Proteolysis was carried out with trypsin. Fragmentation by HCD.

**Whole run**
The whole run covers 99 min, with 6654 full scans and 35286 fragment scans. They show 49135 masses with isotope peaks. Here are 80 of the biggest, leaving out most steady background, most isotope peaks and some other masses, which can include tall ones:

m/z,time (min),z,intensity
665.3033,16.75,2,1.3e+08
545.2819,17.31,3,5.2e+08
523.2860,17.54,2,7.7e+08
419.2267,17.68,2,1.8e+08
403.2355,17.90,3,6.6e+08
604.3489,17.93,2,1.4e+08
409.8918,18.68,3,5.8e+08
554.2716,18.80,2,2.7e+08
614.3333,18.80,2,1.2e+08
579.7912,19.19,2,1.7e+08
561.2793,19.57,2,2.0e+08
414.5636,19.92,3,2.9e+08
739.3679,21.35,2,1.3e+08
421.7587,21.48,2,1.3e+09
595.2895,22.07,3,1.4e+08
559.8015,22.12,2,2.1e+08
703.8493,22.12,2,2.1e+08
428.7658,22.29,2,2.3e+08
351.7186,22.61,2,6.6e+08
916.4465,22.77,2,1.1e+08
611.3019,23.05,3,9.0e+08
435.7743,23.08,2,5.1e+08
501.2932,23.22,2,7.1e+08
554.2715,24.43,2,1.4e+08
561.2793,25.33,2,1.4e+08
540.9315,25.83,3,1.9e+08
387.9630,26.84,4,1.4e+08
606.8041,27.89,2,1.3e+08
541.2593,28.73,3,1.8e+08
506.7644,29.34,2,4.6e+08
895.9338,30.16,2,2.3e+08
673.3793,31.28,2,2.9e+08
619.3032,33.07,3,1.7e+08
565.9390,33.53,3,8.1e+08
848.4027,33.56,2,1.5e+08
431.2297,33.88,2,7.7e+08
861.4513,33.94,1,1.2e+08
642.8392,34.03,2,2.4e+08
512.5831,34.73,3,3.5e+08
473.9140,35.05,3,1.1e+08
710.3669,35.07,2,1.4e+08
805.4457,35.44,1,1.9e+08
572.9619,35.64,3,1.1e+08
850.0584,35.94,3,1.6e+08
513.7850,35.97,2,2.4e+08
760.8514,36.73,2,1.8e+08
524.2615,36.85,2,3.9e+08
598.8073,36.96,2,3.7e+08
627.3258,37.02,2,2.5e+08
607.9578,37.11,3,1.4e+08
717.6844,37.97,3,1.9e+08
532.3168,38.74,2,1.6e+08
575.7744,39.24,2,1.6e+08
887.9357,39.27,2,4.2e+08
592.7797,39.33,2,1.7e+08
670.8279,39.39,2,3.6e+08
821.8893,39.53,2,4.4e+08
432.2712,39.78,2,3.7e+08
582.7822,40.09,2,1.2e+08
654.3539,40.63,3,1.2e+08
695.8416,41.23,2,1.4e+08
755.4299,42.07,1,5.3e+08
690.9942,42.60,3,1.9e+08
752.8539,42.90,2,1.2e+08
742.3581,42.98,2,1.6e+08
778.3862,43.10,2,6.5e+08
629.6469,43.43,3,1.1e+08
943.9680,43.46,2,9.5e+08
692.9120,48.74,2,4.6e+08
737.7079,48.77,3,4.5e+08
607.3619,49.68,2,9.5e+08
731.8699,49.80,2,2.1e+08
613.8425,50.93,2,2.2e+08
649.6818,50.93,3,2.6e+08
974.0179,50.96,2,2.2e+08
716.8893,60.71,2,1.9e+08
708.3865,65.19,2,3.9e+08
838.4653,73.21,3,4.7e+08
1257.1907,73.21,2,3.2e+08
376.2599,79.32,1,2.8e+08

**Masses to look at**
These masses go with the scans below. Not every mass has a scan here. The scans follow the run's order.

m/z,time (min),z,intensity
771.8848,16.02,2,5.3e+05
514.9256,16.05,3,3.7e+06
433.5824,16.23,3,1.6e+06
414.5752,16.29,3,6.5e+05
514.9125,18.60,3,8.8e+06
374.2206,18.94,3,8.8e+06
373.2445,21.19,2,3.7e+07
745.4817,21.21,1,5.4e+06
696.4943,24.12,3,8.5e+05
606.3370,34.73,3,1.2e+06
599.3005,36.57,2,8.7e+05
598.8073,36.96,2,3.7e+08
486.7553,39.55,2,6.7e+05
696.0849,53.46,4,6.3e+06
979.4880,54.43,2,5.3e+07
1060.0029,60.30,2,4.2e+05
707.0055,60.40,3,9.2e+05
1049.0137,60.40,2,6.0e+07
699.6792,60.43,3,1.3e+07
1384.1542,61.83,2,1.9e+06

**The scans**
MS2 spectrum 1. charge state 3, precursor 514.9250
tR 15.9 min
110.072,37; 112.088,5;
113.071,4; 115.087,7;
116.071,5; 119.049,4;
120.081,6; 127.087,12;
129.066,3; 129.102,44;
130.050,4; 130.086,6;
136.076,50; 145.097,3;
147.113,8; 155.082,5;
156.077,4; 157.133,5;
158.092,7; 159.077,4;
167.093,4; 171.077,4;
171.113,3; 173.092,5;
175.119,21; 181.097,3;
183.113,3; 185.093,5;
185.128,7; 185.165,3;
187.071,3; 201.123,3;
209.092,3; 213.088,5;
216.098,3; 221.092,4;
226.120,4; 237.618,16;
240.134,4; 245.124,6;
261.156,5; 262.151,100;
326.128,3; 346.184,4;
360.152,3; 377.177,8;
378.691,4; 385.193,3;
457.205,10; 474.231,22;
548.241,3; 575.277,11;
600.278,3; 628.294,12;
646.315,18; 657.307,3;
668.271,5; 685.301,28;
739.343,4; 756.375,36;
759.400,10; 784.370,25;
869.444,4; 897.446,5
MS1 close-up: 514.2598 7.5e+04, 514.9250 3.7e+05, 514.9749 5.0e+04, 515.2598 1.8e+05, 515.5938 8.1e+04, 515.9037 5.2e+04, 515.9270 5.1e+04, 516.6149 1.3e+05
Annotation: {"112.088": "R-17 immonium", "145.097": "int(AT-28)", "155.082": "int(AT-18)", "157.133": "int(LA-28)", "158.092": "y1-17", "159.077": "int(EG-28)", "173.092": "int(AT)", "175.119": "y1", "185.093": "int(PD-28)", "185.128": "int(LA)", "187.071": "int(EG)", "213.088": "int(PD)", "237.618": "y4^2", "245.124": "y2-17", "262.151": "y2", "360.152": "y3-17", "377.177": "y3", "385.193": "b3", "457.205": "y4-17", "474.231": "y4", "575.277": "y5", "646.315": "y6", "657.307": "a6", "668.271": "b6-17", "685.301": "b6", "756.375": "a7", "759.400": "y7", "784.370": "b7", "897.446": "b8"}
Peptide: NNRNEGVLATPDSR
ID confidence: 0.99

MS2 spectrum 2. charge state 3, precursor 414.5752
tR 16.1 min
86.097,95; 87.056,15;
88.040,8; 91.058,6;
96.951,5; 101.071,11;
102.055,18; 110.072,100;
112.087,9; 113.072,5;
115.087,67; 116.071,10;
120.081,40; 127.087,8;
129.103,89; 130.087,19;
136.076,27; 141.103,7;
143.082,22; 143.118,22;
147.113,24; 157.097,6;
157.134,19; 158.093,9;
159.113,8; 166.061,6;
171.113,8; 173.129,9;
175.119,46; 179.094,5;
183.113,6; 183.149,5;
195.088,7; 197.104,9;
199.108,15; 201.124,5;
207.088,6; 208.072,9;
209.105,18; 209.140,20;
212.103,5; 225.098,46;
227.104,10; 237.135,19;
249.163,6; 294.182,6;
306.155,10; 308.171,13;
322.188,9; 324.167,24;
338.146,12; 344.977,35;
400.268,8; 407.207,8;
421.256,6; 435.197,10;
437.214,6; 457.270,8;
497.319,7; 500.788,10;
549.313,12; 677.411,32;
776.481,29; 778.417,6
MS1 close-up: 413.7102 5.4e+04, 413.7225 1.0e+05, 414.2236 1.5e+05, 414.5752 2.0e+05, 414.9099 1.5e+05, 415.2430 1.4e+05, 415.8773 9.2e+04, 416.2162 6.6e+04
Annotation: {"101.071": "Q immonium", "110.072": "H immonium", "112.087": "R-17 immonium", "115.087": "a2", "120.081": "F immonium", "143.082": "b2", "158.093": "y1-17", "175.119": "y1", "306.155": "int(VSH-18)", "322.188": "y2", "324.167": "int(VSH)", "421.256": "y3", "457.270": "y7^2", "500.788": "y8^2", "549.313": "y4", "677.411": "y5", "776.481": "y6"}
Peptide: AAVSHVKQVFR
ID confidence: 0.99

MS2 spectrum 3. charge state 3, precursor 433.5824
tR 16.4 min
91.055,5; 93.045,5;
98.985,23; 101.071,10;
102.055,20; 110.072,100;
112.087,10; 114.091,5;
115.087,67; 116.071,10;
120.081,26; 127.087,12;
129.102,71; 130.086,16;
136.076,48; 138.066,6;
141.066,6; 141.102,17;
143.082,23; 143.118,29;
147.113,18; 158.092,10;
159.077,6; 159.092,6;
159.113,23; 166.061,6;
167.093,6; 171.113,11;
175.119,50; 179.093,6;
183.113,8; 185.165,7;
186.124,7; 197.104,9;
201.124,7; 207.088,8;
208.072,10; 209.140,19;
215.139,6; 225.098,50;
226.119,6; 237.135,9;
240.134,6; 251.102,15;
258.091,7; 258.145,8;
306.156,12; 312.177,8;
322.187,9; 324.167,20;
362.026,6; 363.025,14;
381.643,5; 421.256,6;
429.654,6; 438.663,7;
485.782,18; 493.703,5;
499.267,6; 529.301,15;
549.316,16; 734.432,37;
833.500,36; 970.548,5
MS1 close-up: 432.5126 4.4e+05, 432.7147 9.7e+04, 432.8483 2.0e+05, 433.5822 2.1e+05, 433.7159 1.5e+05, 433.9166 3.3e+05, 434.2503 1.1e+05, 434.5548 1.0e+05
Compared with scan 2, the neutral mass is about 57.02 Da heavier. Recurring here: that scan's b2, y1, y2, y3 and y4. Moved by the same mass, divided by the ion's charge: scan 2's y5 to 734.432, y6 to 833.500, y7^2 to 485.782, y8^2 to 529.301.
Annotation: {"101.071": "Q immonium", "110.072": "H immonium", "112.087": "R-17 immonium", "115.087": "a2", "120.081": "F immonium", "143.082": "b2", "158.092": "y1-17", "175.119": "y1", "240.134": "int(AVS-18)", "258.145": "int(AVS)", "306.156": "int(VSH-18)", "322.187": "y2", "324.167": "int(VSH)", "421.256": "y3", "485.782": "y7^2", "529.301": "y8^2", "549.316": "y4", "734.432": "y5", "833.500": "y6", "970.548": "y7"}
Peptide: AAVSHVK(cam)QVFR
ID confidence: 0.90

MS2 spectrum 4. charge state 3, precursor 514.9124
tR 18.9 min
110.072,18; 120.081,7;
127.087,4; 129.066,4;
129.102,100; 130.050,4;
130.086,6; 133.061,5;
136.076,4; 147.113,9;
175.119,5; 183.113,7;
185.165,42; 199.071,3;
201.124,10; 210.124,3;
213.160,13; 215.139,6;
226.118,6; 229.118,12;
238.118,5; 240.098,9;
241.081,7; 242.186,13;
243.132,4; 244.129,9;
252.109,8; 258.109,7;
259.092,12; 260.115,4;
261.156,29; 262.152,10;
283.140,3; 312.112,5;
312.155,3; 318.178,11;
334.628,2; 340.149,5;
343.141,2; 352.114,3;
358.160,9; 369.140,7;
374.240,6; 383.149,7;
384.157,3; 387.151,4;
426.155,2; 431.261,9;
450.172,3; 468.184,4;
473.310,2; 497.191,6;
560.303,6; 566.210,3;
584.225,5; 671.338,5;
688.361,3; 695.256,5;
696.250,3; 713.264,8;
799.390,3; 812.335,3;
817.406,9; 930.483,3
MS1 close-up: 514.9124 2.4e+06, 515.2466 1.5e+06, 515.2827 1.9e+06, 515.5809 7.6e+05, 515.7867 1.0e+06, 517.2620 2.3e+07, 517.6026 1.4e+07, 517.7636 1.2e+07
Annotation: {"110.072": "H immonium", "133.061": "y1", "240.098": "b4-18^2", "244.129": "y2-17", "261.156": "y2", "340.149": "int(EVE-18)", "358.160": "int(EVE)", "374.240": "y3", "383.149": "b3", "426.155": "int(C(pam)HN)", "468.184": "int(HNSE)", "473.310": "y4", "497.191": "b4", "566.210": "b5-18", "584.225": "b5", "695.256": "b6-18", "713.264": "b6", "812.335": "b7"}
Peptide: AC(pam)HNSEVEEVIKN
ID confidence: 0.70

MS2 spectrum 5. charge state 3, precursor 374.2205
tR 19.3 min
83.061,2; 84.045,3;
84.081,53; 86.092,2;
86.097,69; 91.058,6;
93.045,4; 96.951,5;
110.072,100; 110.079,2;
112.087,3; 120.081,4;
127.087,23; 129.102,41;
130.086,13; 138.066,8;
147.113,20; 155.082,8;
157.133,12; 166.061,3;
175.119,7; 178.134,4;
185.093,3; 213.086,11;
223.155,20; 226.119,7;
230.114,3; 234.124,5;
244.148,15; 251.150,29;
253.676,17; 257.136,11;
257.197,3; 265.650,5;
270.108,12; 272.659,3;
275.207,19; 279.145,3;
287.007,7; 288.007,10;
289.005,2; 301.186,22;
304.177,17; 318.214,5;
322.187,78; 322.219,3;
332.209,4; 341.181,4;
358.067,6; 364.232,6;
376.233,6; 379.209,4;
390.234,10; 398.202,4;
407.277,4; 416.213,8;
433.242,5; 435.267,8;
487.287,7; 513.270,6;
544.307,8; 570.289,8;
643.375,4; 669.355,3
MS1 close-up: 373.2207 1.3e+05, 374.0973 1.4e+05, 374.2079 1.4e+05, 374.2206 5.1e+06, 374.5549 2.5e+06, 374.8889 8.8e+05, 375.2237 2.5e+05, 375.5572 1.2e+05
Annotation: none made
Peptide: no confident match

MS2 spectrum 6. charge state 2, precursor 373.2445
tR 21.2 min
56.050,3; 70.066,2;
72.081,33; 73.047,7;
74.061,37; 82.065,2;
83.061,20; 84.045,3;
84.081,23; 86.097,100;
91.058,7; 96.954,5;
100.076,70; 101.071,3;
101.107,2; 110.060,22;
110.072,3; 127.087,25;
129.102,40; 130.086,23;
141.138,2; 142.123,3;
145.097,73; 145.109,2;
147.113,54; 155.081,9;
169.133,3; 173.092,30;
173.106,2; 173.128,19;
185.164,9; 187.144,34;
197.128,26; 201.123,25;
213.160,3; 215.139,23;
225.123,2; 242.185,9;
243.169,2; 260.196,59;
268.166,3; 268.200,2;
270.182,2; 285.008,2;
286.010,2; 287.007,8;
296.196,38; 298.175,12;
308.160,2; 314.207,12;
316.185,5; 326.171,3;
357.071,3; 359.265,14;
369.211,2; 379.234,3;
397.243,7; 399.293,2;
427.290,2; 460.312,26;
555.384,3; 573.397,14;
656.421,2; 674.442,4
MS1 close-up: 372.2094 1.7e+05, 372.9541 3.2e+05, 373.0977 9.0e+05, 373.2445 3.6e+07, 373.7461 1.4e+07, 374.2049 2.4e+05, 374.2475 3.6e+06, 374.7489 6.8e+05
Annotation: {"72.081": "V immonium", "74.061": "T immonium", "84.081": "K-17 immonium", "86.097": "L/I immonium", "101.107": "K immonium", "129.102": "y1-18", "130.086": "y1-17", "145.097": "a2", "147.113": "y1", "155.081": "b2-18", "173.092": "b2", "173.128": "int(TV-28)", "185.164": "int(VL-28)", "187.144": "int(TL-28)", "197.128": "int(TL-18)", "201.123": "int(TV)", "213.160": "int(VL)", "215.139": "int(TL)", "242.185": "y2-18", "243.169": "y2-17", "260.196": "y2", "268.166": "b3-18", "296.196": "int(LTV-18)", "298.175": "int(TLT-18)", "314.207": "int(LTV)", "316.185": "int(TLT)", "359.265": "y3", "369.211": "b4-18", "427.290": "int(LTVL)", "460.312": "y4", "555.384": "y5-18", "573.397": "y5", "674.442": "y6"}
Peptide: ATLTVLK
ID confidence: 0.99

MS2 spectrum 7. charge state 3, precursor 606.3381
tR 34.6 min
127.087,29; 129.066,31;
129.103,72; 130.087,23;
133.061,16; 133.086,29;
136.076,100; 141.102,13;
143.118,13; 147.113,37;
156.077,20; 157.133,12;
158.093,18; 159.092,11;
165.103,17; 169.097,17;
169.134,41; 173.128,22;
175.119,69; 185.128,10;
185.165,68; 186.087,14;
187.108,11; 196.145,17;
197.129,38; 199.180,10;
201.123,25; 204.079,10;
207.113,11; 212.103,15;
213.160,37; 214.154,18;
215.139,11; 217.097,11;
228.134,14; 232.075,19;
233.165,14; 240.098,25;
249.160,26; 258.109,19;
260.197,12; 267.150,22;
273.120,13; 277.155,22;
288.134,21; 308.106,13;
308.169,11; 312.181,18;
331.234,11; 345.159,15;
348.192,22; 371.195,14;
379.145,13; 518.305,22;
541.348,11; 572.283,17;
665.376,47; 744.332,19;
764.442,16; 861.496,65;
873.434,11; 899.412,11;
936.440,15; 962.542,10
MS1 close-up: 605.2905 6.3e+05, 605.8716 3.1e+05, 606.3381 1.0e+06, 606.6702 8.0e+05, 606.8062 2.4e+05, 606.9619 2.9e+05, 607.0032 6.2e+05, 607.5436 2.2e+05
Annotation: {"158.093": "y1-17", "175.119": "y1", "185.165": "a2", "213.160": "b2", "273.120": "int(SGQ)", "371.195": "int(LEQ)", "518.305": "y4", "665.376": "y5", "764.442": "y6", "861.496": "y7", "962.542": "y8"}
Peptide: VLEQLSGQTPVFSK(cam)AR
ID confidence: 0.40

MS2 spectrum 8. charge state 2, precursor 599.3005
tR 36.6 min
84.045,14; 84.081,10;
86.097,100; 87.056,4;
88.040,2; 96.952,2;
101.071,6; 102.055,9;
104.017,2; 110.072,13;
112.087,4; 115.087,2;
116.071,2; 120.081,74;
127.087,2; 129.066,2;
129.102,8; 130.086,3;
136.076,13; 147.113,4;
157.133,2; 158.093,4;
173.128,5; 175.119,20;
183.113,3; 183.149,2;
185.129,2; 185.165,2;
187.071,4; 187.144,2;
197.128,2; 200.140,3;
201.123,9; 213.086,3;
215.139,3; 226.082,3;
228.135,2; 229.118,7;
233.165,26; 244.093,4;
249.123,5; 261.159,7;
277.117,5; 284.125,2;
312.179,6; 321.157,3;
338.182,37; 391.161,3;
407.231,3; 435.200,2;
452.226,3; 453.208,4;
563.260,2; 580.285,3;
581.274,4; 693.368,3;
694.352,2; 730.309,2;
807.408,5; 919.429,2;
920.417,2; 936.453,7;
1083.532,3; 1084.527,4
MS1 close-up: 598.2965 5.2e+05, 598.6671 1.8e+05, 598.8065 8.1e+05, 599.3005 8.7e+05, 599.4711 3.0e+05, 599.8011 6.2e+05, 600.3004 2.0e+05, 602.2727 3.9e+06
Annotation: {"84.045": "E-18 immonium", "86.097": "L/I immonium", "87.056": "N immonium", "101.071": "Q immonium", "102.055": "E immonium", "112.087": "R-17 immonium", "120.081": "F immonium", "136.076": "Y immonium", "158.093": "y1-17", "175.119": "y1", "200.140": "int(NL-28)", "226.082": "int(EN-18)", "228.135": "int(NL)", "233.165": "a2", "244.093": "int(EN)", "249.123": "int(FE-28)", "261.159": "b2", "277.117": "int(FE)", "321.157": "y2-17", "338.182": "y2", "391.161": "int(FEN)", "435.200": "y3-17", "452.226": "y3", "563.260": "y4-17", "580.285": "y4", "693.368": "y5", "807.408": "y6", "919.429": "y7-17", "936.453": "y7", "1083.532": "y8", "1084.527": "y8 iso1"}
Peptide: IFENLQNYR via the M+1 peak
ID confidence: 0.75

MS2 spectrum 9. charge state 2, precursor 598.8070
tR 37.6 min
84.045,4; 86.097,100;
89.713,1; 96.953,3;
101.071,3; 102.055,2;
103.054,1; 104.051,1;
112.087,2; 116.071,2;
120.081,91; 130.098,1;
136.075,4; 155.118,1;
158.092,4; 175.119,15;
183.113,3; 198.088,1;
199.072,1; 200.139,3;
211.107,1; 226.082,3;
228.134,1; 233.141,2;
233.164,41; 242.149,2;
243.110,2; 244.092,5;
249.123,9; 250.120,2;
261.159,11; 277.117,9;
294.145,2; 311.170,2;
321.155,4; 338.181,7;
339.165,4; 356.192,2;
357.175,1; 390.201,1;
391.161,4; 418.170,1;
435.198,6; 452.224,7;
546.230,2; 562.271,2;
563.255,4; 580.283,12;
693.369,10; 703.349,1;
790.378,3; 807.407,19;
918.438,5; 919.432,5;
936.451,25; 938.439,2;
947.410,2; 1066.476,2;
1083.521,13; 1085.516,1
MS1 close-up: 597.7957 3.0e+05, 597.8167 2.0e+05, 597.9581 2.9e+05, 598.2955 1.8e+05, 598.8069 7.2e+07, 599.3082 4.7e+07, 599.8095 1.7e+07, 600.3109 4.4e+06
Annotation: {"84.045": "E-18 immonium", "86.097": "L/I immonium", "101.071": "Q immonium", "102.055": "E immonium", "112.087": "R-17 immonium", "120.081": "F immonium", "136.075": "Y immonium", "158.092": "y1-17", "175.119": "y1", "200.139": "int(NL-28)", "226.082": "int(EN-18)", "228.134": "int(NL)", "233.164": "a2", "242.149": "int(LQ)", "243.110": "int(QN)", "244.092": "int(EN)", "249.123": "int(FE-28)", "261.159": "b2", "277.117": "int(FE)", "321.155": "y2-17", "338.181": "y2", "339.165": "int(ENL-18)", "356.192": "int(NLQ)", "357.175": "int(ENL)", "390.201": "b3", "391.161": "int(FEN)", "435.198": "y3-17", "452.224": "y3", "562.271": "y4-18", "563.255": "y4-17", "580.283": "y4", "693.369": "y5", "790.378": "y6-17", "807.407": "y6", "918.438": "y7-18", "919.432": "y7-17", "936.451": "y7", "1083.521": "y8"}
Peptide: IFENLQNYR
ID confidence: 0.50
Close rivals: LFENLQNYR (0.50)
The I/L forms fit the peaks equally well.

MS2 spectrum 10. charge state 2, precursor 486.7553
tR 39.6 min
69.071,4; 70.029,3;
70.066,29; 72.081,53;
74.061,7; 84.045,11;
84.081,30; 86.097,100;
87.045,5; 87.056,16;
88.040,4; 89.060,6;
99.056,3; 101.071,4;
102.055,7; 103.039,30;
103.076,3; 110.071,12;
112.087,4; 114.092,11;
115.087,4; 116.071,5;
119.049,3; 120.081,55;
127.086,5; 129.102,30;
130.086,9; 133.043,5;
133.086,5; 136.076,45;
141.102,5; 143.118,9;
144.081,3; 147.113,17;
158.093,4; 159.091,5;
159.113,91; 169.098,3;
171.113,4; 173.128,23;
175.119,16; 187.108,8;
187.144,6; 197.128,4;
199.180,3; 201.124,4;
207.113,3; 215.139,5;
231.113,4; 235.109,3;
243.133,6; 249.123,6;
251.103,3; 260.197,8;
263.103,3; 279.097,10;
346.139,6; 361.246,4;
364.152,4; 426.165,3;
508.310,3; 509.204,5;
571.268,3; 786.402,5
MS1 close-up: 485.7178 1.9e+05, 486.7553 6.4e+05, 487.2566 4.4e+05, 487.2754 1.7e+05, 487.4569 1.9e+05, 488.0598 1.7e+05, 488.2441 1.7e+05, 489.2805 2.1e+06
Annotation: {"72.081": "V immonium", "74.061": "T immonium", "84.081": "K-17 immonium", "86.097": "L/I immonium", "88.040": "D immonium", "120.081": "F immonium", "129.102": "y1-18", "130.086": "y1-17", "136.076": "Y immonium", "147.113": "y1", "159.113": "a2", "169.098": "b2-18", "187.108": "b2", "187.144": "int(TL-28)", "197.128": "int(TL-18)", "215.139": "int(TL)", "231.113": "int(FT-18)", "235.109": "int(DF-28)", "249.123": "int(FT)", "251.103": "int(YD-28)", "260.197": "y2", "263.103": "int(DF)", "279.097": "int(YD)", "346.139": "int(DFT-18)", "361.246": "y3", "364.152": "int(DFT)", "426.165": "int(YDF)", "508.310": "y4", "786.402": "y6"}
Peptide: SVYDFTLK
ID confidence: 0.98

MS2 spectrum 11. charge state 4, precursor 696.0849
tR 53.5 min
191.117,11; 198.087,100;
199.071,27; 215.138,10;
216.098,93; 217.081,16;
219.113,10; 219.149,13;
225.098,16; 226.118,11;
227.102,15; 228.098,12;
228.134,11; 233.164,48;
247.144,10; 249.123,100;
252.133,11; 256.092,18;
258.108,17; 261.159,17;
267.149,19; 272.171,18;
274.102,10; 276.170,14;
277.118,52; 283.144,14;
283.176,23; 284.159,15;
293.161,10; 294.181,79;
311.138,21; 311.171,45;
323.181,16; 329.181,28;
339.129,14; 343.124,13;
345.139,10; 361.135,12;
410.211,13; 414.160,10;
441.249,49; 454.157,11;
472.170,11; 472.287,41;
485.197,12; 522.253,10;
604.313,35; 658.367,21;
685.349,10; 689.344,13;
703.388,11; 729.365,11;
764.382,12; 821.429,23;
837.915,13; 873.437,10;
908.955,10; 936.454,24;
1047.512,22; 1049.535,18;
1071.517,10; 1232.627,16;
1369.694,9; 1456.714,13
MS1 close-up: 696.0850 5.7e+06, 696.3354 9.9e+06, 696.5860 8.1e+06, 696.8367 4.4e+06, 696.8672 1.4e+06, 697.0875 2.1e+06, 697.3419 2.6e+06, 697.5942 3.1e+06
Annotation: {"191.117": "int(AF-28)", "198.087": "b2-18", "199.071": "b2-17", "215.138": "int(TI)", "216.098": "b2", "217.081": "int(ES)", "219.113": "int(AF)", "225.098": "int(SH)", "233.164": "int(IF-28)", "249.123": "int(FE-28)", "256.092": "int(ESG-18)", "258.108": "int(DAA)", "261.159": "int(IF)", "274.102": "int(ESG)", "276.170": "y2-18", "277.118": "int(FE)", "283.144": "int(YF-28)", "294.181": "y2", "311.138": "int(YF)", "311.171": "b3-18", "323.181": "int(HK(cam))", "329.181": "b3", "345.139": "int(TNE)", "361.135": "int(SGTD)", "410.211": "int(SHK(cam))", "441.249": "y3", "604.313": "y4", "685.349": "y10^2", "764.382": "y12^2", "837.915": "y13^2", "873.437": "y14^2", "908.955": "y15^2", "1047.512": "y8", "1232.627": "y9", "1369.694": "y10", "1456.714": "y11"}
Peptide: NTIFESGTDAAFASHK(cam)TNEVYFFK
ID confidence: 0.80
Close rivals: NTIFESGTDAAFASH(cam)KTNEVYFFK (0.05)
The fragments leave the site open.

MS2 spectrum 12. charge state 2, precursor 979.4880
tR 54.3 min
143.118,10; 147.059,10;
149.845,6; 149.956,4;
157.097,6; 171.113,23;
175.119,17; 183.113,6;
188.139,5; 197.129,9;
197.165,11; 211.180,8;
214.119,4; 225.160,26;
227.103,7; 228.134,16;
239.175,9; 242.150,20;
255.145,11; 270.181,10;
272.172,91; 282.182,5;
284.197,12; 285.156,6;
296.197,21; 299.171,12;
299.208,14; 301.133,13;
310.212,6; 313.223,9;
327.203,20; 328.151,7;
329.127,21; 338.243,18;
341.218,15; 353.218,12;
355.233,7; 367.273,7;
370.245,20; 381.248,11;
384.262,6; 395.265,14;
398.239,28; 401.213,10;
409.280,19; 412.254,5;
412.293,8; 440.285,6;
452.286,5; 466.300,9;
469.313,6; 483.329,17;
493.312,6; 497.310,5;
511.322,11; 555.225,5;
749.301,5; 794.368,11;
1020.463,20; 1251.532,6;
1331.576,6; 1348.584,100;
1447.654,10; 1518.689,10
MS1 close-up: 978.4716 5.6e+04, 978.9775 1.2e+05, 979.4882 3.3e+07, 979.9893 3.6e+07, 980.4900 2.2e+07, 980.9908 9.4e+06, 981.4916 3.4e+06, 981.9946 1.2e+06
Annotation: {"143.118": "int(LG-28)", "157.097": "b2", "171.113": "int(LG)", "175.119": "y1", "197.129": "int(VP)", "227.103": "int(PE)", "242.150": "int(GLA)", "255.145": "y2-17", "270.181": "b3", "272.172": "y2", "284.197": "int(LGL)", "299.208": "a4", "327.203": "b4", "328.151": "int(PET)", "329.127": "int(PGC(pam))", "341.218": "int(GLAV)", "355.233": "int(LGLA)", "381.248": "int(LAVP)", "401.213": "y3", "412.293": "a5", "440.285": "b5", "483.329": "a6", "493.312": "b6-18", "511.322": "b6", "555.225": "int(PGC(pam)PE)", "749.301": "int(PETYEE)", "794.368": "y6", "1020.463": "y8", "1251.532": "y10", "1348.584": "y11", "1447.654": "y12", "1518.689": "y13"}
Peptide: GVLGLAVPGC(pam)PETYEEPR
ID confidence: 0.75

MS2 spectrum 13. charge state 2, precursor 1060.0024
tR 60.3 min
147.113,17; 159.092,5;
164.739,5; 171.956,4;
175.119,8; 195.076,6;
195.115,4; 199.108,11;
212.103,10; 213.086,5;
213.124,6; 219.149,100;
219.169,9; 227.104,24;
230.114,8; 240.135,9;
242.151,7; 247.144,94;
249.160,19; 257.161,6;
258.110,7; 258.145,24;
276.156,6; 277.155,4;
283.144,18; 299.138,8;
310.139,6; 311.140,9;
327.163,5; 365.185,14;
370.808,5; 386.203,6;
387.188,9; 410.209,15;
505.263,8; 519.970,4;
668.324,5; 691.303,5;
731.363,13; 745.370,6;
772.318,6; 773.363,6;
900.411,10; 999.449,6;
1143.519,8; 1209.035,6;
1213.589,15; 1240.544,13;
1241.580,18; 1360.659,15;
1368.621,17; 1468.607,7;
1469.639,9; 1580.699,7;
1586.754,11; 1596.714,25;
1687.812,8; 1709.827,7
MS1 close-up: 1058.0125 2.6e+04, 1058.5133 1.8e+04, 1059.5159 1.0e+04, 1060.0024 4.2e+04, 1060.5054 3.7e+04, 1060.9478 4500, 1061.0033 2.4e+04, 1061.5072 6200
Annotation: {"147.113": "y1", "199.108": "int(PE-28)", "212.103": "int(NP)", "219.149": "a2", "227.104": "int(PE)", "230.114": "int(TQ)", "247.144": "b2", "249.160": "int(YL-28)", "258.110": "int(QE)", "258.145": "y2-18", "276.156": "y2", "277.155": "int(YL)", "283.144": "int(FY-28)", "311.140": "int(FY)", "386.203": "y3-18", "387.188": "y3-17", "410.209": "b3", "505.263": "y4", "731.363": "y6", "999.449": "b9", "1213.589": "a11", "1241.580": "b11", "1368.621": "y11", "1596.714": "y14"}
Peptide: VFYLGGNPEIEFPETQEK plus a sodium ion in place of a proton (+21.982 Da), site not determined
ID confidence: 0.90

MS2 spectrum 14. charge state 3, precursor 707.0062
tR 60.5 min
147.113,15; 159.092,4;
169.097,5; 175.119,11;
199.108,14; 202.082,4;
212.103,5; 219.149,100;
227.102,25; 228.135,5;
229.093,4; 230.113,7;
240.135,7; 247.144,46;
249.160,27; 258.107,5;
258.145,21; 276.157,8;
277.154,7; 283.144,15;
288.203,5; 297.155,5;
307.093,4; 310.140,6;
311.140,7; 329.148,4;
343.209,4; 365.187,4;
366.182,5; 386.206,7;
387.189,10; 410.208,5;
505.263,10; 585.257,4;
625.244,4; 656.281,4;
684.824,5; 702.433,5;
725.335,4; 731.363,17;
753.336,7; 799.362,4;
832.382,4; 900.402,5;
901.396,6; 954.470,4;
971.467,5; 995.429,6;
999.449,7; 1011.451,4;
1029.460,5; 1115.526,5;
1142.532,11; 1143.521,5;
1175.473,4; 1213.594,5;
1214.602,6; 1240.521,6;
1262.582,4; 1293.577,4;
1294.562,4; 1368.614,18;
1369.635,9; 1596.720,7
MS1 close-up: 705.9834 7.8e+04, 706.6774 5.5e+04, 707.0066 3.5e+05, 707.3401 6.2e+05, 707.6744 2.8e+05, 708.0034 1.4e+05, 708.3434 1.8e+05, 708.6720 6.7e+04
The same neutral mass as scan 13, at another charge and at about the same time. A modification may sit on another residue here, which would move the fragments between the two sites. The peaks in common include scan 13's b2, b3, y1, y2, y4, y11 and y14.
Annotation: {"147.113": "y1", "199.108": "int(PE-28)", "212.103": "int(NP)", "219.149": "a2", "227.102": "int(PE)", "228.135": "int(LGG)", "229.093": "int(GGN)", "230.113": "int(TQ)", "247.144": "b2", "249.160": "int(YL-28)", "258.107": "int(QE)", "258.145": "y2-18", "276.157": "y2", "277.154": "int(YL)", "283.144": "int(FY-28)", "311.140": "int(FY)", "386.206": "y3-18", "387.189": "y3-17", "410.208": "b3", "505.263": "y4", "656.281": "y5", "684.824": "y11^2", "753.336": "y6", "900.402": "y7", "1011.451": "y8-18", "1029.460": "y8", "1142.532": "y9", "1368.614": "y11", "1596.720": "y14"}
Peptide: VFYLGGNPEIEFPETQEK plus a sodium ion in place of a proton (+21.982 Da), site not determined
ID confidence: 0.90

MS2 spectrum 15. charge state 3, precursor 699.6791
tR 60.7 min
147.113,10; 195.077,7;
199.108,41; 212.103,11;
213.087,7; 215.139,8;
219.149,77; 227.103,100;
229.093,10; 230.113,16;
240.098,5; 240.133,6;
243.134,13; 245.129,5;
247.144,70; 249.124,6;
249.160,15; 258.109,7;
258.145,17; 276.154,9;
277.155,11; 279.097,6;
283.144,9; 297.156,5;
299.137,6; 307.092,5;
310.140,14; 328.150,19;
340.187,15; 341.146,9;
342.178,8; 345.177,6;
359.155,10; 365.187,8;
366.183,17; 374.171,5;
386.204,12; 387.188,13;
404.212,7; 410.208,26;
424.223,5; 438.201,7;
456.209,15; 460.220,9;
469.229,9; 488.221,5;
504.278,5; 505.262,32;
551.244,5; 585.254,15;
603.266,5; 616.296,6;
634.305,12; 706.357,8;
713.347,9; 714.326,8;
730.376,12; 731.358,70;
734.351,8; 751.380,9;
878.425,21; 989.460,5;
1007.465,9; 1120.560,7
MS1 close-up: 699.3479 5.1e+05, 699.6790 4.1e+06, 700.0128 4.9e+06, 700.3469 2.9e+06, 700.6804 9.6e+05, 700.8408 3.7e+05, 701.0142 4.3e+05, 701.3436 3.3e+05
Compared with scan 13, the neutral mass is about 21.97 Da lighter. Shared peaks include that scan's b2, b3, y1, y2, y4 and y6.
Annotation: {"147.113": "y1", "199.108": "int(PE-28)", "212.103": "int(NP)", "215.139": "int(EI-28)", "219.149": "a2", "227.103": "int(PE)", "229.093": "int(GGN)", "230.113": "int(TQ)", "240.098": "int(QE-18)", "243.134": "int(EI)", "245.129": "int(FP)", "247.144": "b2", "249.160": "int(YL-28)", "258.109": "int(QE)", "258.145": "y2-18", "276.154": "y2", "277.155": "int(YL)", "310.140": "int(PET-18)", "328.150": "int(PET)", "340.187": "int(PEI)", "341.146": "int(NPE)", "342.178": "int(LGGN)", "359.155": "int(ETQ)", "366.183": "y6^2", "374.171": "int(EFP)", "386.204": "y3-18", "387.188": "y3-17", "404.212": "y3", "410.208": "b3", "424.223": "int(FYL)", "456.209": "int(PETQ)", "469.229": "int(PEIE)", "505.262": "y4", "585.254": "int(PETQE)", "616.296": "y5-18", "634.305": "y5", "713.347": "y6-18", "714.326": "y6-17", "731.358": "y6", "734.351": "b7-17", "751.380": "b7", "878.425": "y7", "989.460": "y8-18", "1007.465": "y8", "1120.560": "y9"}
Peptide: VFYLGGNPEIEFPETQEK
ID confidence: 0.99

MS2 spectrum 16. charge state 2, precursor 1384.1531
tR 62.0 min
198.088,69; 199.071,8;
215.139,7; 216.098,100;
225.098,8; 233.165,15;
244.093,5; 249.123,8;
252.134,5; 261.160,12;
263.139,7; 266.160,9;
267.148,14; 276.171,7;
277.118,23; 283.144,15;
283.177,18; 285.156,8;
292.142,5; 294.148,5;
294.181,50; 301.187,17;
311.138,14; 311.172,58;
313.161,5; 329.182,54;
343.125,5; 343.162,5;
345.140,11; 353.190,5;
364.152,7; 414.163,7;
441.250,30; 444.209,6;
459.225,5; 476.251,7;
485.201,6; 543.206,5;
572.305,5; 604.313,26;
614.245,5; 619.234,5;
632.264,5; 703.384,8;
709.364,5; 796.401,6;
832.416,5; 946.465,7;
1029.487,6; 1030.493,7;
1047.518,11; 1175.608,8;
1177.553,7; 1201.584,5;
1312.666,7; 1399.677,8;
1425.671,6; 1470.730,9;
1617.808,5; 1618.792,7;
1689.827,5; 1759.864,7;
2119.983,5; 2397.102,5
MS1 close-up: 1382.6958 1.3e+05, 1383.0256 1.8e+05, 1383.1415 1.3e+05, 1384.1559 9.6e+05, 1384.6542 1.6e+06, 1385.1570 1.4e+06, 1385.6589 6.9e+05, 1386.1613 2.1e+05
Annotation: none made
Peptide: no confident match

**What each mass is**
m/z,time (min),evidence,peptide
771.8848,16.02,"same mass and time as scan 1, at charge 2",NNRNEGVLATPDSR
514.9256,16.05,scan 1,NNRNEGVLATPDSR
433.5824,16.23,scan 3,AAVSHVK(cam)QVFR
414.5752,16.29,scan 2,AAVSHVKQVFR
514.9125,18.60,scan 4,AC(pam)HNSEVEEVIKN (uncertain)
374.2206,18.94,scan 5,no label
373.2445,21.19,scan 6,ATLTVLK
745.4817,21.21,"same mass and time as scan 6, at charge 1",ATLTVLK
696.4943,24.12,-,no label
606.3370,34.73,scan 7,VLEQLSGQTPVFSK(cam)AR (only a guess)
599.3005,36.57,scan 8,IFENLQNYR via the M+1 peak (uncertain)
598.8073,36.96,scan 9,IFENLQNYR (I or L uncertain)
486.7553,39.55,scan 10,SVYDFTLK
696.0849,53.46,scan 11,NTIFESGTDAAFASHK(cam)TNEVYFFK (site uncertain)
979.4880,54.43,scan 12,GVLGLAVPGC(pam)PETYEEPR (uncertain)
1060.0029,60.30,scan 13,"VFYLGGNPEIEFPETQEK and a sodium ion in place of a proton (+21.982 Da), position not fixed by the fragments"
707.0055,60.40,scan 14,VFYLGGNPEIEFPETQEK + a sodium ion in place of a proton (+21.982 Da) (site open)
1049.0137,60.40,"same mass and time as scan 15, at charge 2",VFYLGGNPEIEFPETQEK
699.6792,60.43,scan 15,VFYLGGNPEIEFPETQEK
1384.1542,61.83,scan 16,no label